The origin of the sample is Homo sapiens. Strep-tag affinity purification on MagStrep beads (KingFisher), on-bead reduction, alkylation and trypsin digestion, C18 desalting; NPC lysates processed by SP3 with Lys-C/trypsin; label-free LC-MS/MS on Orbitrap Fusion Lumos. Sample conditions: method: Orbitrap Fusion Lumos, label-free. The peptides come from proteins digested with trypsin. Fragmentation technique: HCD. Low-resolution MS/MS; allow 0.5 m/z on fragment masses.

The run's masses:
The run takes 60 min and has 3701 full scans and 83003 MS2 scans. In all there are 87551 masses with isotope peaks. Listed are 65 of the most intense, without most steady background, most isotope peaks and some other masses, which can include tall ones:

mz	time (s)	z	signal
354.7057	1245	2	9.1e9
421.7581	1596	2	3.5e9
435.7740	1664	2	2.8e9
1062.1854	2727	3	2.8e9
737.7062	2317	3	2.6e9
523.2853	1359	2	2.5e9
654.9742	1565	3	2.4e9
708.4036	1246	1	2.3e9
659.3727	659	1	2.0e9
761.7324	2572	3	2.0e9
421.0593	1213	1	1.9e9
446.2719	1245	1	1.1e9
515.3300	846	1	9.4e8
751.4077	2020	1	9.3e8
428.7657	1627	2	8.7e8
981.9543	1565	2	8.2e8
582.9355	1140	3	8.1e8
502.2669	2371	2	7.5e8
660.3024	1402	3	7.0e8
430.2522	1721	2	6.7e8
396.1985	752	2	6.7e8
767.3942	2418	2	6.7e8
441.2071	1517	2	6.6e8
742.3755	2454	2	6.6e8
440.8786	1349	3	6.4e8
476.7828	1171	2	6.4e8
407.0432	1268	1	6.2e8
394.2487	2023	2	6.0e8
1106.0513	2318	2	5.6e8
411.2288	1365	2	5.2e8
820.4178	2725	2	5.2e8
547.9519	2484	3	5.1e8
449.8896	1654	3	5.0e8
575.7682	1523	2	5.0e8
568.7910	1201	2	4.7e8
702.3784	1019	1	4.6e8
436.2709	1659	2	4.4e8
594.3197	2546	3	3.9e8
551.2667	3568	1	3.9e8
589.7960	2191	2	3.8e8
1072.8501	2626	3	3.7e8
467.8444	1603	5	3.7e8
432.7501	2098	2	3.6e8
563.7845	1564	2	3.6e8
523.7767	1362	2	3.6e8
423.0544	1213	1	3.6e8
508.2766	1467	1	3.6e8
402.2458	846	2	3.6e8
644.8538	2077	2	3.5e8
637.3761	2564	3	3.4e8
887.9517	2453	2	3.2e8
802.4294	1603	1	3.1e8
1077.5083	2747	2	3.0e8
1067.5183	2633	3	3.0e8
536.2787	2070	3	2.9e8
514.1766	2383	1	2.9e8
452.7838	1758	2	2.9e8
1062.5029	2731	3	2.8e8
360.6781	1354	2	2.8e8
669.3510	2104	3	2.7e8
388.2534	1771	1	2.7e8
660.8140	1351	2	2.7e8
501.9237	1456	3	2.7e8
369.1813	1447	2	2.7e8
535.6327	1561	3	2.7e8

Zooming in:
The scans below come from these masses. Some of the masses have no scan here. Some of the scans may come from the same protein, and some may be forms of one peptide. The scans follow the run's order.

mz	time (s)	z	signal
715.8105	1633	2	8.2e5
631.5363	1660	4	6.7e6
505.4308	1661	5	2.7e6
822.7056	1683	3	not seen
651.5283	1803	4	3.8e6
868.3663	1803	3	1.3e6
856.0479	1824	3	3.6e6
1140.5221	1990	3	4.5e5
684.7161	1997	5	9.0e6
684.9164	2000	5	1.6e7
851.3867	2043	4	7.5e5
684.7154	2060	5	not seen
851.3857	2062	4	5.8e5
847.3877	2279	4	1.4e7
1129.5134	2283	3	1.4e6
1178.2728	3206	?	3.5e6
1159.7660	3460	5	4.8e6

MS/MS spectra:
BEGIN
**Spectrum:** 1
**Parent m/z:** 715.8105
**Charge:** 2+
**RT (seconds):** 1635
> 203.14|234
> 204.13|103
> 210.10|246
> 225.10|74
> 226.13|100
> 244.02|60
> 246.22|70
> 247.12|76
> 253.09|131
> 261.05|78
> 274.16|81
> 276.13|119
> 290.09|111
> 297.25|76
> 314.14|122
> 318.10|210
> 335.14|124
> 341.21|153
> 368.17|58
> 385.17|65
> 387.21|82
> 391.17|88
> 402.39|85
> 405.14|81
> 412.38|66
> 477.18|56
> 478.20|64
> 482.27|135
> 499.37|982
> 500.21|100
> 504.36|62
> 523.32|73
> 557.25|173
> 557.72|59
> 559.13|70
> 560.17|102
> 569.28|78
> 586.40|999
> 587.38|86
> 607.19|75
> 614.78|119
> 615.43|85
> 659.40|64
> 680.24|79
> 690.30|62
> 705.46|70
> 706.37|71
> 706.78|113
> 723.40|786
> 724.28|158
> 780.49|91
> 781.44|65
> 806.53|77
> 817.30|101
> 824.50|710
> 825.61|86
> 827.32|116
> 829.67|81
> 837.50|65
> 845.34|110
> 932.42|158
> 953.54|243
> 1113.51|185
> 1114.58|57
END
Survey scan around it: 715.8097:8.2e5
Possible identities:
1. AMDC[Carbamidomethyl]ETHSPQVR (99%)
From: Dual specificity tyrosine-phosphorylation-regulated kinase 1A (DYRK1A, Q13627)
Assigned peaks: [(203.14, "b(2)"), (274.16, "y(2)"), (290.09, "a(3)"), (318.10, "b(3)"), (385.17, "y(3)-17"), (402.39, "y(3)"), (478.20, "b(4)"), (482.27, "y(4)-17"), (499.37, "y(4)"), (500.21, "y(4) 13C"), (557.25, "y(9)^2"), (569.28, "y(5)-17"), (586.40, "y(5)"), (587.38, "y(5) 13C"), (607.19, "b(5)"), (614.78, "y(10)^2"), (690.30, "b(6)-18"), (705.46, "y(6)-18"), (706.37, "y(6)-17"), (706.78, "precursor-18^2"), (723.40, "y(6)"), (724.28, "y(6) 13C"), (806.53, "y(7)-18"), (817.30, "a(7)"), (824.50, "y(7)"), (825.61, "y(7) 13C"), (827.32, "b(7)-18"), (845.34, "b(7)"), (932.42, "b(8)"), (953.54, "y(8)"), (1113.51, "y(9)"), (1114.58, "y(9) 13C")]

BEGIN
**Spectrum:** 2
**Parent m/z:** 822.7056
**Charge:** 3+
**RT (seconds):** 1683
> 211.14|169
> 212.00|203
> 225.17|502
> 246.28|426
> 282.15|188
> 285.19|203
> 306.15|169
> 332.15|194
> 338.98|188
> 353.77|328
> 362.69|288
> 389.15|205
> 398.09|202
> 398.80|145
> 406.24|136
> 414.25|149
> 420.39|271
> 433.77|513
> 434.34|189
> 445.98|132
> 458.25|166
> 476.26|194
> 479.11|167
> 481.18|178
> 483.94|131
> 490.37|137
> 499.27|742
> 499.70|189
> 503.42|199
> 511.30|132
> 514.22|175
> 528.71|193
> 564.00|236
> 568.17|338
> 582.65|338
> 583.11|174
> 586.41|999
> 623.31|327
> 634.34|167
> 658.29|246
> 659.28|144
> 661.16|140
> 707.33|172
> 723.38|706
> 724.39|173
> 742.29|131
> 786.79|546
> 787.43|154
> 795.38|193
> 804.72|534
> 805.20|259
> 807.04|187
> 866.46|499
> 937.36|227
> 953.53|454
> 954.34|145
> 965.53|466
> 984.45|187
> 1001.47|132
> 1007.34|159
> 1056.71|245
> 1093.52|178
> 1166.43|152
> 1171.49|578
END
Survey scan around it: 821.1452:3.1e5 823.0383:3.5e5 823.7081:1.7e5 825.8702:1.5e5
Compared with scan 1, the neutral mass is about 1035.49 Da heavier. The peaks in common include that scan's y(4), y(5), y(6) and y(8).
Possible identities:
1. HSGGHFTAAVQAMDCETHSPQVR (99%)
From: Dual specificity tyrosine-phosphorylation-regulated kinase 1A (DYRK1A, Q13627)
Assigned peaks: [(225.17, "b(2)"), (282.15, "b(3)"), (433.77, "b(9)^2"), (458.25, "b(5)-18"), (476.26, "b(5)"), (499.27, "y(4)"), (583.11, "b(12)^2"), (586.41, "y(5)"), (623.31, "b(6)"), (723.38, "y(6)"), (795.38, "b(8)"), (866.46, "b(9)"), (953.53, "y(8)"), (954.34, "y(8) 13C"), (965.53, "b(10)"), (984.45, "b(19)^2"), (1093.52, "b(11)"), (1171.49, "y(10)")]

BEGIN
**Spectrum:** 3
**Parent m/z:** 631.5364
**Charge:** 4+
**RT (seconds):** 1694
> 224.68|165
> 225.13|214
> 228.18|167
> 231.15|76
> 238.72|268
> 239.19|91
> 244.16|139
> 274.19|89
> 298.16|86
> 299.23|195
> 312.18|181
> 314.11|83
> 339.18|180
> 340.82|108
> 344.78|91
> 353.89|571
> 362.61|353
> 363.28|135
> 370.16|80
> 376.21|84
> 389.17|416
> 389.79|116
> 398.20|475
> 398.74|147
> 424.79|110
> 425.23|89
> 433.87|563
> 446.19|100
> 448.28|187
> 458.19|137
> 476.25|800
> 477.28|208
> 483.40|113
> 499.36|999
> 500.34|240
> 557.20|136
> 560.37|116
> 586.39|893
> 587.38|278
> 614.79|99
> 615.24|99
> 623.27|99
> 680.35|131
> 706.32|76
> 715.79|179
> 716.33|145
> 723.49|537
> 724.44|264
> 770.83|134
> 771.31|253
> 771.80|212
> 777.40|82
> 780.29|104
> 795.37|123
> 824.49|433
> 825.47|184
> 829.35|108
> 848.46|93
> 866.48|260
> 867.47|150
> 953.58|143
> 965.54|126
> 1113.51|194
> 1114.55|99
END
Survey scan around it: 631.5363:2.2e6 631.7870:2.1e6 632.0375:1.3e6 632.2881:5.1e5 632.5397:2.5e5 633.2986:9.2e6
Compared with scan 2, this peptide measures about 57.02 Da heavier. The peaks in common include scan 2's b(8), b(9), b(9)^2, b(10), y(4), y(5), y(6) and y(8). Moved by the same mass: that scan's b(3) to 339.18 (b(4) here).
Possible identities:
1. HSGGHFTAAVQAMDC[Carbamidomethyl]ETHSPQVR (99%)
From: Dual specificity tyrosine-phosphorylation-regulated kinase 1A (DYRK1A, Q13627)
Assigned peaks: [(225.13, "b(2)"), (238.72, "b(5)^2"), (274.19, "y(2)"), (312.18, "b(6)^2"), (339.18, "b(4)"), (362.61, "b(7)^2 or y(6)^2"), (389.17, "b(12)^3"), (398.20, "b(8)^2"), (433.87, "b(9)^2"), (476.25, "b(5)"), (477.28, "b(5) 13C"), (483.40, "b(10)^2"), (499.36, "y(4)"), (500.34, "y(4) 13C"), (586.39, "y(5)"), (587.38, "y(5) 13C"), (614.79, "y(10)^2"), (623.27, "b(6)"), (680.35, "y(11)^2"), (715.79, "y(12)^2"), (723.49, "y(6)"), (795.37, "b(8)"), (824.49, "y(7)"), (825.47, "y(7) 13C"), (829.35, "y(14)^2"), (848.46, "b(9)-18"), (866.48, "b(9)"), (867.47, "b(9) 13C"), (953.58, "y(8)"), (965.54, "b(10)"), (1113.51, "y(9)"), (1114.55, "y(9) 13C")]

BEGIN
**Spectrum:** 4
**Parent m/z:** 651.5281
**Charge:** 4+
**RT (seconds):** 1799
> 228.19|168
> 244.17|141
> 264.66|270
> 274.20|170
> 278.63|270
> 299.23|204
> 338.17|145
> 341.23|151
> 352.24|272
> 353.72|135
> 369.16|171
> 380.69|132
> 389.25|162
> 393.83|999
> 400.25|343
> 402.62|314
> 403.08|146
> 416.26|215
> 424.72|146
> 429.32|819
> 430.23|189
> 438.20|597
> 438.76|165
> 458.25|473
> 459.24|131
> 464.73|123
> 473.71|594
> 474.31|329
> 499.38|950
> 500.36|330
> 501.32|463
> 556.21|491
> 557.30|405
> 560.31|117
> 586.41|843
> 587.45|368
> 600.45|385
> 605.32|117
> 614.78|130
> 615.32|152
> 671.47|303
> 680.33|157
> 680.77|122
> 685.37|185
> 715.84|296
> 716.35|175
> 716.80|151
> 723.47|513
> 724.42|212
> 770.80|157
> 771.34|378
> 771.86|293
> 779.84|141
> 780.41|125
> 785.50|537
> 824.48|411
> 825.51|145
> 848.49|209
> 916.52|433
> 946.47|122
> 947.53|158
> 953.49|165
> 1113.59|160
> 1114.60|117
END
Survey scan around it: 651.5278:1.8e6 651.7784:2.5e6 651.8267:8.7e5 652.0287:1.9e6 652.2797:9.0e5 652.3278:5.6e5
Against scan 3, this peptide measures about 79.97 Da heavier. The peaks in common include scan 3's y(4), y(5), y(6), y(7), y(8), y(9), y(11)^2 and y(12)^2. Moved by the same mass, divided by the ion's charge: that scan's b(5) to 556.21, b(5)^2 to 278.63, b(6)^2 to 352.24, b(8)^2 to 438.20, b(9) to 946.47.
Possible identities:
1. HS[Phospho]GGHFTAAVQAMDC[Carbamidomethyl]ETHSPQVR (95%)
From: Dual specificity tyrosine-phosphorylation-regulated kinase 1A (DYRK1A, Q13627)
Assigned peaks: [(274.20, "y(2)"), (278.63, "b(5)^2"), (352.24, "b(6)^2"), (353.72, "b(7)-98^2"), (389.25, "b(8)-98^2"), (402.62, "b(7)^2"), (424.72, "b(9)-98^2"), (438.20, "b(8)^2"), (458.25, "b(5)-98"), (459.24, "b(5)-98 13C"), (473.71, "b(9)^2"), (499.38, "y(4)"), (500.36, "y(4) 13C"), (556.21, "b(5)"), (586.41, "y(5)"), (605.32, "b(6)-98"), (680.33, "y(11)^2"), (685.37, "b(6)-18"), (715.84, "y(12)^2"), (723.47, "y(6)"), (724.42, "y(6) 13C"), (779.84, "y(13)^2"), (824.48, "y(7)"), (825.51, "y(7) 13C"), (848.49, "b(9)-98"), (946.47, "b(9)"), (947.53, "b(10)-98"), (953.49, "y(8)"), (1113.59, "y(9)"), (1114.60, "y(9) 13C")]

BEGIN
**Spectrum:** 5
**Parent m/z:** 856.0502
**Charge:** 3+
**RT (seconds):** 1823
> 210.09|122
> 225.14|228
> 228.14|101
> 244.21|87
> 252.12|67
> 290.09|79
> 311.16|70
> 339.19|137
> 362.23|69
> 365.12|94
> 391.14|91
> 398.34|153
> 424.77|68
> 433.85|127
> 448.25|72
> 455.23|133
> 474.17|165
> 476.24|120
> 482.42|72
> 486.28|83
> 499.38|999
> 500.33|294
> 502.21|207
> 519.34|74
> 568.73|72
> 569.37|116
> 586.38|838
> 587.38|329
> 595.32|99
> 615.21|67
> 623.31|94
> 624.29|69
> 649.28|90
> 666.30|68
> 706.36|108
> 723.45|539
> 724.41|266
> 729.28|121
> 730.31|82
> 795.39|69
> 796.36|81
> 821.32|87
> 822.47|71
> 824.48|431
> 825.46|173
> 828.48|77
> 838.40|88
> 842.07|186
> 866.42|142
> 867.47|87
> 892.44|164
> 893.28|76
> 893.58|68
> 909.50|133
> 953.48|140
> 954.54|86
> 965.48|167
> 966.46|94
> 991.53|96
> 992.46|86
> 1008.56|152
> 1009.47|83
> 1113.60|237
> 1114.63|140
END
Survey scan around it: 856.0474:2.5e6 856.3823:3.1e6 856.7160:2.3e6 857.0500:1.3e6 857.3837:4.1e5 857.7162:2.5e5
Possible identities: not identified

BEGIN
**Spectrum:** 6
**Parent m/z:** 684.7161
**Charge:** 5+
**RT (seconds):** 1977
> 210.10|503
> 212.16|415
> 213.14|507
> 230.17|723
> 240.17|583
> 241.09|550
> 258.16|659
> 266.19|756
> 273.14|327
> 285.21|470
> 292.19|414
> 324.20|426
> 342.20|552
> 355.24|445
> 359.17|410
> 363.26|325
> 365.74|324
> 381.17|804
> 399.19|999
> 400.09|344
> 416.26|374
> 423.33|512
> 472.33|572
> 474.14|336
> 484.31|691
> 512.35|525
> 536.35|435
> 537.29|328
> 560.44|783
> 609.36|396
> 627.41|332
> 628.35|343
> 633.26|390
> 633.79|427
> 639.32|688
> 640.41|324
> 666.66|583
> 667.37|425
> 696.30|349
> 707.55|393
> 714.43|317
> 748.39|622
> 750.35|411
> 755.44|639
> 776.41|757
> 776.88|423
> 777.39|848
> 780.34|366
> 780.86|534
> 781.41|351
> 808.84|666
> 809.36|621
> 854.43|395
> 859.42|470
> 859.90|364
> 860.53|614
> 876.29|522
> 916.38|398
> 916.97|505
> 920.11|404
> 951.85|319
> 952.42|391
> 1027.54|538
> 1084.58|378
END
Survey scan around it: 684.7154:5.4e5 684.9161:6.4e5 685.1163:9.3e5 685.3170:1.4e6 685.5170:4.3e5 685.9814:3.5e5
Possible identities:
1. QETGIAGHPTYQFSANTGPAHYM[Oxidation]TEGHLTMR (80%)
2. QETGIAGHPTYQFSANTGPAHYMTEGHLTM[Oxidation]R (15%)
From: Dual specificity tyrosine-phosphorylation-regulated kinase 1A (DYRK1A, Q13627)
Assigned peaks (top candidate): [(230.17, "a(2)"), (258.16, "b(2)"), (359.17, "b(3)"), (416.26, "b(4)"), (714.43, "y(6)"), (859.42, "y(15)^2"), (916.38, "y(16)^2"), (952.42, "y(17)^2")]

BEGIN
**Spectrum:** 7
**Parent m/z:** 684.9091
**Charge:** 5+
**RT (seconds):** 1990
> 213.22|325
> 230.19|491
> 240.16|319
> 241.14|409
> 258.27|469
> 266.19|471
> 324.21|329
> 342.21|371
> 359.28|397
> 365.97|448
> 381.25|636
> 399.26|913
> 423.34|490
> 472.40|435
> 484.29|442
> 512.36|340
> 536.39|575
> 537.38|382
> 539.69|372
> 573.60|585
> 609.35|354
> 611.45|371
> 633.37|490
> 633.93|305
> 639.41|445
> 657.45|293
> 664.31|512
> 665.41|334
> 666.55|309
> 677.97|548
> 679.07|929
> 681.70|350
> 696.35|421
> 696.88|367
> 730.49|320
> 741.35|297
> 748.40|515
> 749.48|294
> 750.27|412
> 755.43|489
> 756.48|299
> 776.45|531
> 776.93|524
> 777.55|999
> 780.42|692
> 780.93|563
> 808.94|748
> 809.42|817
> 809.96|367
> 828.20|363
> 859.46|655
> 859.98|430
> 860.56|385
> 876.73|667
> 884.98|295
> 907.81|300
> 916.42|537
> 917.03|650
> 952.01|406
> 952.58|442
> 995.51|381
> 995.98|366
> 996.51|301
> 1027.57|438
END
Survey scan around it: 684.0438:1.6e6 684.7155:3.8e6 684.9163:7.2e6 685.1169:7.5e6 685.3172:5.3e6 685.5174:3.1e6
Possible identities:
1. QETGIAGHPTYQ[Deamidated]FSANTGPAHYMTEGHLTM[Oxidation]R (25%)
2. QETGIAGHPTYQFSAN[Deamidated]TGPAHYMTEGHLTM[Oxidation]R (20%)
3. QETGIAGHPTYQFSAN[Deamidated]TGPAHYM[Oxidation]TEGHLTMR (15%)
4. QETGIAGHPTYQFSANTGPAHYMTEGHLTM[Oxidation]R with an M+1 precursor (10%)
From: Dual specificity tyrosine-phosphorylation-regulated kinase 1A (DYRK1A, Q13627), if the peptide is right
Assigned peaks (top candidate): [(230.19, "a(2)"), (258.27, "b(2)"), (359.28, "b(3)"), (423.34, "y(3)"), (536.39, "y(4)"), (657.45, "b(7)"), (681.70, "precursor-18^5"), (730.49, "y(6)"), (859.46, "y(7)"), (916.42, "y(16)^2"), (952.01, "y(17)^2"), (995.51, "y(18)^2")]

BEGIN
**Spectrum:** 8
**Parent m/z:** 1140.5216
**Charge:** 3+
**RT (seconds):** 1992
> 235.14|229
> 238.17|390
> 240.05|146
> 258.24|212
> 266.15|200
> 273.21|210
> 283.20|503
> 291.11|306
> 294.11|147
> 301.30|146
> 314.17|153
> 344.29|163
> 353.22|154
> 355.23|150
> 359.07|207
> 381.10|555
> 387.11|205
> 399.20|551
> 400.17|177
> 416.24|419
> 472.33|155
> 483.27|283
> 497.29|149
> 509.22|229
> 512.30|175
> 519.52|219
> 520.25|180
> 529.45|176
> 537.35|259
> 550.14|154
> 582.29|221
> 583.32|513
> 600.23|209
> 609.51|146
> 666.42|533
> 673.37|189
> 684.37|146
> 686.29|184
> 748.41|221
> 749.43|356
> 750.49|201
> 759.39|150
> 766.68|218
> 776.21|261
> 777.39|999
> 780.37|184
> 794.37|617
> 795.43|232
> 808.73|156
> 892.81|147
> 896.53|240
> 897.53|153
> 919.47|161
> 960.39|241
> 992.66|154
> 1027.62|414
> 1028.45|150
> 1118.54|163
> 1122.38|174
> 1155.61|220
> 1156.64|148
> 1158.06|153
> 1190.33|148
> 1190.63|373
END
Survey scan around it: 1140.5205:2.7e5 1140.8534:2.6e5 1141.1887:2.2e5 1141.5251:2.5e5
Possible identities:
1. QETGIAGHPTYQFSANTGPAHYMTEGHLTM[Oxidation]R (75%)
2. QETGIAGHPTYQFSANTGPAHYM[Oxidation]TEGHLTMR (15%)
From: Dual specificity tyrosine-phosphorylation-regulated kinase 1A (DYRK1A, Q13627)
Assigned peaks (top candidate): [(240.05, "b(2)-18"), (258.24, "b(2)"), (359.07, "b(3)"), (399.20, "b(4)-17"), (400.17, "b(4)-17 13C"), (416.24, "b(4)"), (512.30, "b(5)-17"), (529.45, "b(5)"), (582.29, "b(6)-18"), (583.32, "b(6)-17"), (600.23, "b(6)"), (673.37, "y(5)"), (759.39, "b(14)^2"), (777.39, "b(22)^3 or b(8)-17"), (780.37, "y(13)^2"), (794.37, "b(8)"), (795.43, "b(8) 13C"), (960.39, "y(8)"), (992.66, "b(10)"), (1155.61, "b(11)"), (1156.64, "b(11) 13C")]

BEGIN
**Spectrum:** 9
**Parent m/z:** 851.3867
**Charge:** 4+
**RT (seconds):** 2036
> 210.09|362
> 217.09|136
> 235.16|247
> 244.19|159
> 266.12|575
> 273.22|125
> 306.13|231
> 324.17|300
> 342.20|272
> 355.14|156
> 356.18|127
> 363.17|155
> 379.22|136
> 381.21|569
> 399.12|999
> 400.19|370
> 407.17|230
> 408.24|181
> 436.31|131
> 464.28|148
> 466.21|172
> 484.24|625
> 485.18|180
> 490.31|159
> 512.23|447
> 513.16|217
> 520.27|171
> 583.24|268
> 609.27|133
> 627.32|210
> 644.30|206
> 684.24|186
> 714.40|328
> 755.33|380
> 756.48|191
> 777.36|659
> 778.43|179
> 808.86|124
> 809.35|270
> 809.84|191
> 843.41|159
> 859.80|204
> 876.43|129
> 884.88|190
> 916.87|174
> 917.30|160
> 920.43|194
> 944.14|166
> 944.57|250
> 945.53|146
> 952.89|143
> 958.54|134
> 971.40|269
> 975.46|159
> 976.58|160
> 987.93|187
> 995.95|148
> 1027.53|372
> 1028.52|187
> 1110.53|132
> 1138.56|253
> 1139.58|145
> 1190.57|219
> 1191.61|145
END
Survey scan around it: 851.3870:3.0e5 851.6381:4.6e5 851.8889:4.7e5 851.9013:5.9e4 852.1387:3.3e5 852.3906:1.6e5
Possible identities:
1. [Gln->pyro-Glu]-QETGIAGHPTYQFSANTGPAHYM[Oxidation]TEGHLTMR (99%)
From: Dual specificity tyrosine-phosphorylation-regulated kinase 1A (DYRK1A, Q13627)
Assigned peaks: [(306.13, "y(2)"), (324.17, "b(3)-18"), (342.20, "b(3)"), (381.21, "b(4)-18"), (399.12, "b(4)"), (400.19, "b(4) 13C"), (407.17, "y(3)"), (484.24, "a(5)"), (512.23, "b(5)"), (520.27, "y(4)"), (583.24, "b(6)"), (714.40, "y(6)"), (777.36, "b(8)"), (778.43, "b(8) 13C"), (808.86, "y(14)^2"), (843.41, "y(7)"), (884.88, "b(17)-18^2"), (916.87, "y(16)^2"), (944.57, "y(8)"), (945.53, "y(8) 13C"), (971.40, "b(19)^2"), (975.46, "b(10)"), (995.95, "y(18)^2"), (1110.53, "a(11)"), (1138.56, "b(11)"), (1139.58, "b(11) 13C")]

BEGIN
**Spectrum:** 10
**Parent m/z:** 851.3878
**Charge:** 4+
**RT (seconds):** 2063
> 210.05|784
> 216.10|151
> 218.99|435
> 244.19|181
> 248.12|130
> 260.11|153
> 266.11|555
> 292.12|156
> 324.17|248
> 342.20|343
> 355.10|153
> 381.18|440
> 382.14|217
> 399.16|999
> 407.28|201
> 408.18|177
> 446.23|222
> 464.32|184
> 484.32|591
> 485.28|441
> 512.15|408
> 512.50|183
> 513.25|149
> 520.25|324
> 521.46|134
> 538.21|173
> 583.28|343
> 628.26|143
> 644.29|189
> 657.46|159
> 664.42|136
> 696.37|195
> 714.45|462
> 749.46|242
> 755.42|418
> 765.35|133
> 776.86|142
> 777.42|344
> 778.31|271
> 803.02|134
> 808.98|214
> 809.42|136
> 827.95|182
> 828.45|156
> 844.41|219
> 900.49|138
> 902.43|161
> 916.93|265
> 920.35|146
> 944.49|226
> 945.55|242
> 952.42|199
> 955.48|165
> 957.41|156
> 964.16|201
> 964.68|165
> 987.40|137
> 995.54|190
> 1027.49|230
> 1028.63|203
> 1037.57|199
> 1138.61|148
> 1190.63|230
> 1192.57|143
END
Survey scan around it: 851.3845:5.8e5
The same precursor as scan 9 and at about the same time. Recurring here: that scan's b(8), b(11), y(3), y(4), y(6), y(8), y(14)^2 and y(18)^2.
Possible identities:
1. [Gln->pyro-Glu]-QETGIAGHPTYQFSANTGPAHYM[Oxidation]TEGHLTMR (98%)
From: Dual specificity tyrosine-phosphorylation-regulated kinase 1A (DYRK1A, Q13627)
Assigned peaks: [(324.17, "b(3)-18"), (342.20, "b(3)"), (381.18, "b(4)-18"), (399.16, "b(4)"), (407.28, "y(3)"), (512.15, "b(5)"), (520.25, "y(4)"), (583.28, "b(6)"), (657.46, "y(5)"), (696.37, "y(6)-18 or y(11)^2"), (714.45, "y(6)"), (777.42, "b(8)"), (808.98, "y(14)^2"), (944.49, "y(8)"), (952.42, "y(17)^2"), (957.41, "b(10)-18"), (964.68, "y(26)^3"), (995.54, "y(18)^2"), (1138.61, "b(11)")]

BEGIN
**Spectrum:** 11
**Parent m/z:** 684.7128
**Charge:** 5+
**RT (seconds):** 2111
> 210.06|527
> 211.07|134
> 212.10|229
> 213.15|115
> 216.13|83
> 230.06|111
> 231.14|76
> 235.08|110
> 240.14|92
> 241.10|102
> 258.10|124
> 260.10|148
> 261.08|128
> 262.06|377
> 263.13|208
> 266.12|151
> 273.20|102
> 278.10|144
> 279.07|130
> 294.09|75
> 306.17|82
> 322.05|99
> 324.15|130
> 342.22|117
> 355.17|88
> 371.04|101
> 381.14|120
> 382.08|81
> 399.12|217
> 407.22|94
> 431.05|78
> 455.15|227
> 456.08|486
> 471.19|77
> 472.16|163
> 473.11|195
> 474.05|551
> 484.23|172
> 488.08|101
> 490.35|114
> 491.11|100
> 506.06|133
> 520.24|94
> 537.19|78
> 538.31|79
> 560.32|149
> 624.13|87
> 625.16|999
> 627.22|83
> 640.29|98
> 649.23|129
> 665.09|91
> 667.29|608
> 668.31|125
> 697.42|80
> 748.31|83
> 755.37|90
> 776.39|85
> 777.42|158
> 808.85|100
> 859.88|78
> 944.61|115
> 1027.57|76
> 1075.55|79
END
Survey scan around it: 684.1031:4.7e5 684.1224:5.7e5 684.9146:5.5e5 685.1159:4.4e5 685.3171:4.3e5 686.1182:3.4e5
Possible identities:
1. QETGIAGHPTYQFSANTGPAHYM[Oxidation]TEGHLTMR (20%)
2. QETGIAGHPTYQFSANTGPAH[Oxidation]YMTEGHLTMR (15%)
From: Dual specificity tyrosine-phosphorylation-regulated kinase 1A (DYRK1A, Q13627), if the peptide is right
Assigned peaks (top candidate): [(230.06, "a(2)"), (240.14, "b(2)-18"), (241.10, "b(2)-17"), (258.10, "b(2)"), (306.17, "y(2)"), (342.22, "b(3)-17"), (399.12, "b(4)-17"), (407.22, "y(3)"), (520.24, "y(4)"), (640.29, "b(7)-17 or y(5)-17"), (697.42, "y(6)-17"), (776.39, "b(8)-18"), (777.42, "b(8)-17 or b(22)^3"), (944.61, "y(8)")]

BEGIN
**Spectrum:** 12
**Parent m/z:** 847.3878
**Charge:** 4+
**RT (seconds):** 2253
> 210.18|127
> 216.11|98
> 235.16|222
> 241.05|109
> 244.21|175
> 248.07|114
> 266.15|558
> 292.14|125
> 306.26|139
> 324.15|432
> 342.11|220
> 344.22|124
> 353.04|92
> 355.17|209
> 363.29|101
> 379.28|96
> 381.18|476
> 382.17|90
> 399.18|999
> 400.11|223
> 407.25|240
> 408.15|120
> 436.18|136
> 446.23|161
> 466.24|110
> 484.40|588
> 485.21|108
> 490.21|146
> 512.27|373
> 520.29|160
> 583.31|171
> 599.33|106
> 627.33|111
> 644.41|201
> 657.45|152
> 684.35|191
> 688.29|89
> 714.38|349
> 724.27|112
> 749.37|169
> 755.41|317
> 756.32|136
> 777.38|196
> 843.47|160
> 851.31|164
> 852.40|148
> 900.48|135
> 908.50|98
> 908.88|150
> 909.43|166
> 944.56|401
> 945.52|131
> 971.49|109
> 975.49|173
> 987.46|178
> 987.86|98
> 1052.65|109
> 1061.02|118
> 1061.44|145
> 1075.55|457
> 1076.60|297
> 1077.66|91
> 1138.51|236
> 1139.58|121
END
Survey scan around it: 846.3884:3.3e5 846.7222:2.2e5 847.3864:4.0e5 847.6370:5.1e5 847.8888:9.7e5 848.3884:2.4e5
Relative to scan 9, the neutral mass is about 16.00 Da lighter. Recurring here: that scan's b(10), b(11), y(2), y(3), y(4), y(6), y(7) and y(8). Moved by the same mass, divided by the ion's charge: scan 9's y(16)^2 to 908.50, y(18)^2 to 987.46.
Possible identities:
1. [Gln->pyro-Glu]-QETGIAGHPTYQFSANTGPAHYMTEGHLTMR (99%)
From: Dual specificity tyrosine-phosphorylation-regulated kinase 1A (DYRK1A, Q13627)
Assigned peaks: [(241.05, "b(2)"), (306.26, "y(2)"), (324.15, "b(3)-18"), (342.11, "b(3)"), (381.18, "b(4)-18"), (399.18, "b(4)"), (400.11, "b(4) 13C"), (407.25, "y(3)"), (512.27, "b(5)"), (520.29, "y(4)"), (583.31, "b(6)"), (657.45, "y(5)"), (714.38, "y(6)"), (749.37, "a(8)"), (777.38, "b(8)"), (843.47, "y(7)"), (908.50, "y(16)^2"), (944.56, "y(8)"), (945.52, "y(8) 13C"), (975.49, "b(10)"), (987.46, "y(18)^2"), (1061.02, "y(19)^2"), (1075.55, "y(9)"), (1076.60, "y(9) 13C"), (1138.51, "b(11)"), (1139.58, "b(11) 13C")]

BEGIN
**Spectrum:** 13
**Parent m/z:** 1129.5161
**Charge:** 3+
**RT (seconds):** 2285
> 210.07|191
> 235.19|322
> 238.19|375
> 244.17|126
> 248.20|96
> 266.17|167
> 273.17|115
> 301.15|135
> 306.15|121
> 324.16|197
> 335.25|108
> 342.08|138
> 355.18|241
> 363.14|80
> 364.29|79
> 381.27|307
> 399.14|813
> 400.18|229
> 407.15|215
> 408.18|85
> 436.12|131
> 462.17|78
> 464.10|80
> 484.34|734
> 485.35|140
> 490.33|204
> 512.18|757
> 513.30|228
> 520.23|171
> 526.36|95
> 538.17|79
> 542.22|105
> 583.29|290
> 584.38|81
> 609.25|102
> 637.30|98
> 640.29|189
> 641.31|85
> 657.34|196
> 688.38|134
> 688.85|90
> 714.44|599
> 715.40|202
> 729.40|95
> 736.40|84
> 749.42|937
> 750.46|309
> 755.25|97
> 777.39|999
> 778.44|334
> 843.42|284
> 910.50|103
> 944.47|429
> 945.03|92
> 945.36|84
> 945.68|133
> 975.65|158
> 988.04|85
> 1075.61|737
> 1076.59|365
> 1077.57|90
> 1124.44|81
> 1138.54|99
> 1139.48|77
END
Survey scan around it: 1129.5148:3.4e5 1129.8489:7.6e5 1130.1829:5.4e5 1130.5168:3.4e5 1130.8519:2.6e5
The same neutral mass as scan 12, at another charge. Recurring here: that scan's b(11), y(2), y(3), y(4), y(5), y(6), y(7) and y(8).
Possible identities:
1. [Gln->pyro-Glu]-QETGIAGHPTYQFSANTGPAHYMTEGHLTMR (99%)
From: Dual specificity tyrosine-phosphorylation-regulated kinase 1A (DYRK1A, Q13627)
Assigned peaks: [(306.15, "y(2)"), (324.16, "b(3)-18"), (342.08, "b(3)"), (399.14, "b(4)"), (400.18, "b(4) 13C"), (407.15, "y(3)"), (512.18, "b(5)"), (513.30, "b(5) 13C"), (520.23, "y(4)"), (538.17, "y(9)^2"), (583.29, "b(6)"), (584.38, "b(6) 13C"), (640.29, "b(7)"), (641.31, "b(7) 13C"), (657.34, "y(5)"), (688.38, "y(11)^2"), (714.44, "y(6)"), (715.40, "y(6) 13C"), (777.39, "b(8)"), (778.44, "b(8) 13C"), (843.42, "y(7)"), (944.47, "y(8)"), (1138.54, "b(11)"), (1139.48, "b(11) 13C")]

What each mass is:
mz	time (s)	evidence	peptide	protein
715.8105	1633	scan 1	AMDC[Carbamidomethyl]ETHSPQVR	DYRK1A
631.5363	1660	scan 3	HSGGHFTAAVQAMDC[Carbamidomethyl]ETHSPQVR	DYRK1A
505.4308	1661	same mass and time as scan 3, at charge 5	HSGGHFTAAVQAMDC[Carbamidomethyl]ETHSPQVR	DYRK1A
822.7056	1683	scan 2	HSGGHFTAAVQAMDCETHSPQVR	DYRK1A
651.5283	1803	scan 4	HS[Phospho]GGHFTAAVQAMDC[Carbamidomethyl]ETHSPQVR	DYRK1A
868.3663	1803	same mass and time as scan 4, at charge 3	HS[Phospho]GGHFTAAVQAMDC[Carbamidomethyl]ETHSPQVR	DYRK1A
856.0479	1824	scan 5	not assigned	-
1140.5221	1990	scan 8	QETGIAGHPTYQFSANTGPAHYMTEGHLTM[Oxidation]R (site uncertain)	DYRK1A
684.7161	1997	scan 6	QETGIAGHPTYQFSANTGPAHYM[Oxidation]TEGHLTMR (site uncertain)	DYRK1A
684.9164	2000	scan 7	QETGIAGHPTYQ[Deamidated]FSANTGPAHYMTEGHLTM[Oxidation]R (only a guess)	DYRK1A, if the peptide is right
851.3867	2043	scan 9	[Gln->pyro-Glu]-QETGIAGHPTYQFSANTGPAHYM[Oxidation]TEGHLTMR	DYRK1A
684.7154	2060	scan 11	QETGIAGHPTYQFSANTGPAHYM[Oxidation]TEGHLTMR (only a guess)	DYRK1A, if the peptide is right
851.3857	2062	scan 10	[Gln->pyro-Glu]-QETGIAGHPTYQFSANTGPAHYM[Oxidation]TEGHLTMR	DYRK1A
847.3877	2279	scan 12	[Gln->pyro-Glu]-QETGIAGHPTYQFSANTGPAHYMTEGHLTMR	DYRK1A
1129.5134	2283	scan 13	[Gln->pyro-Glu]-QETGIAGHPTYQFSANTGPAHYMTEGHLTMR	DYRK1A
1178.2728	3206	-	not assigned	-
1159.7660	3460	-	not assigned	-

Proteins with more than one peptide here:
- Scans 1, 2, 3, 4, 6, 8, 9, 10, 12 and 13: 3 peptides of Dual specificity tyrosine-phosphorylation-regulated kinase 1A (DYRK1A, Q13627). These scans cover residues 537-559 and 710-740 of its 763 residues. Scans 7 and 11 may belong here too.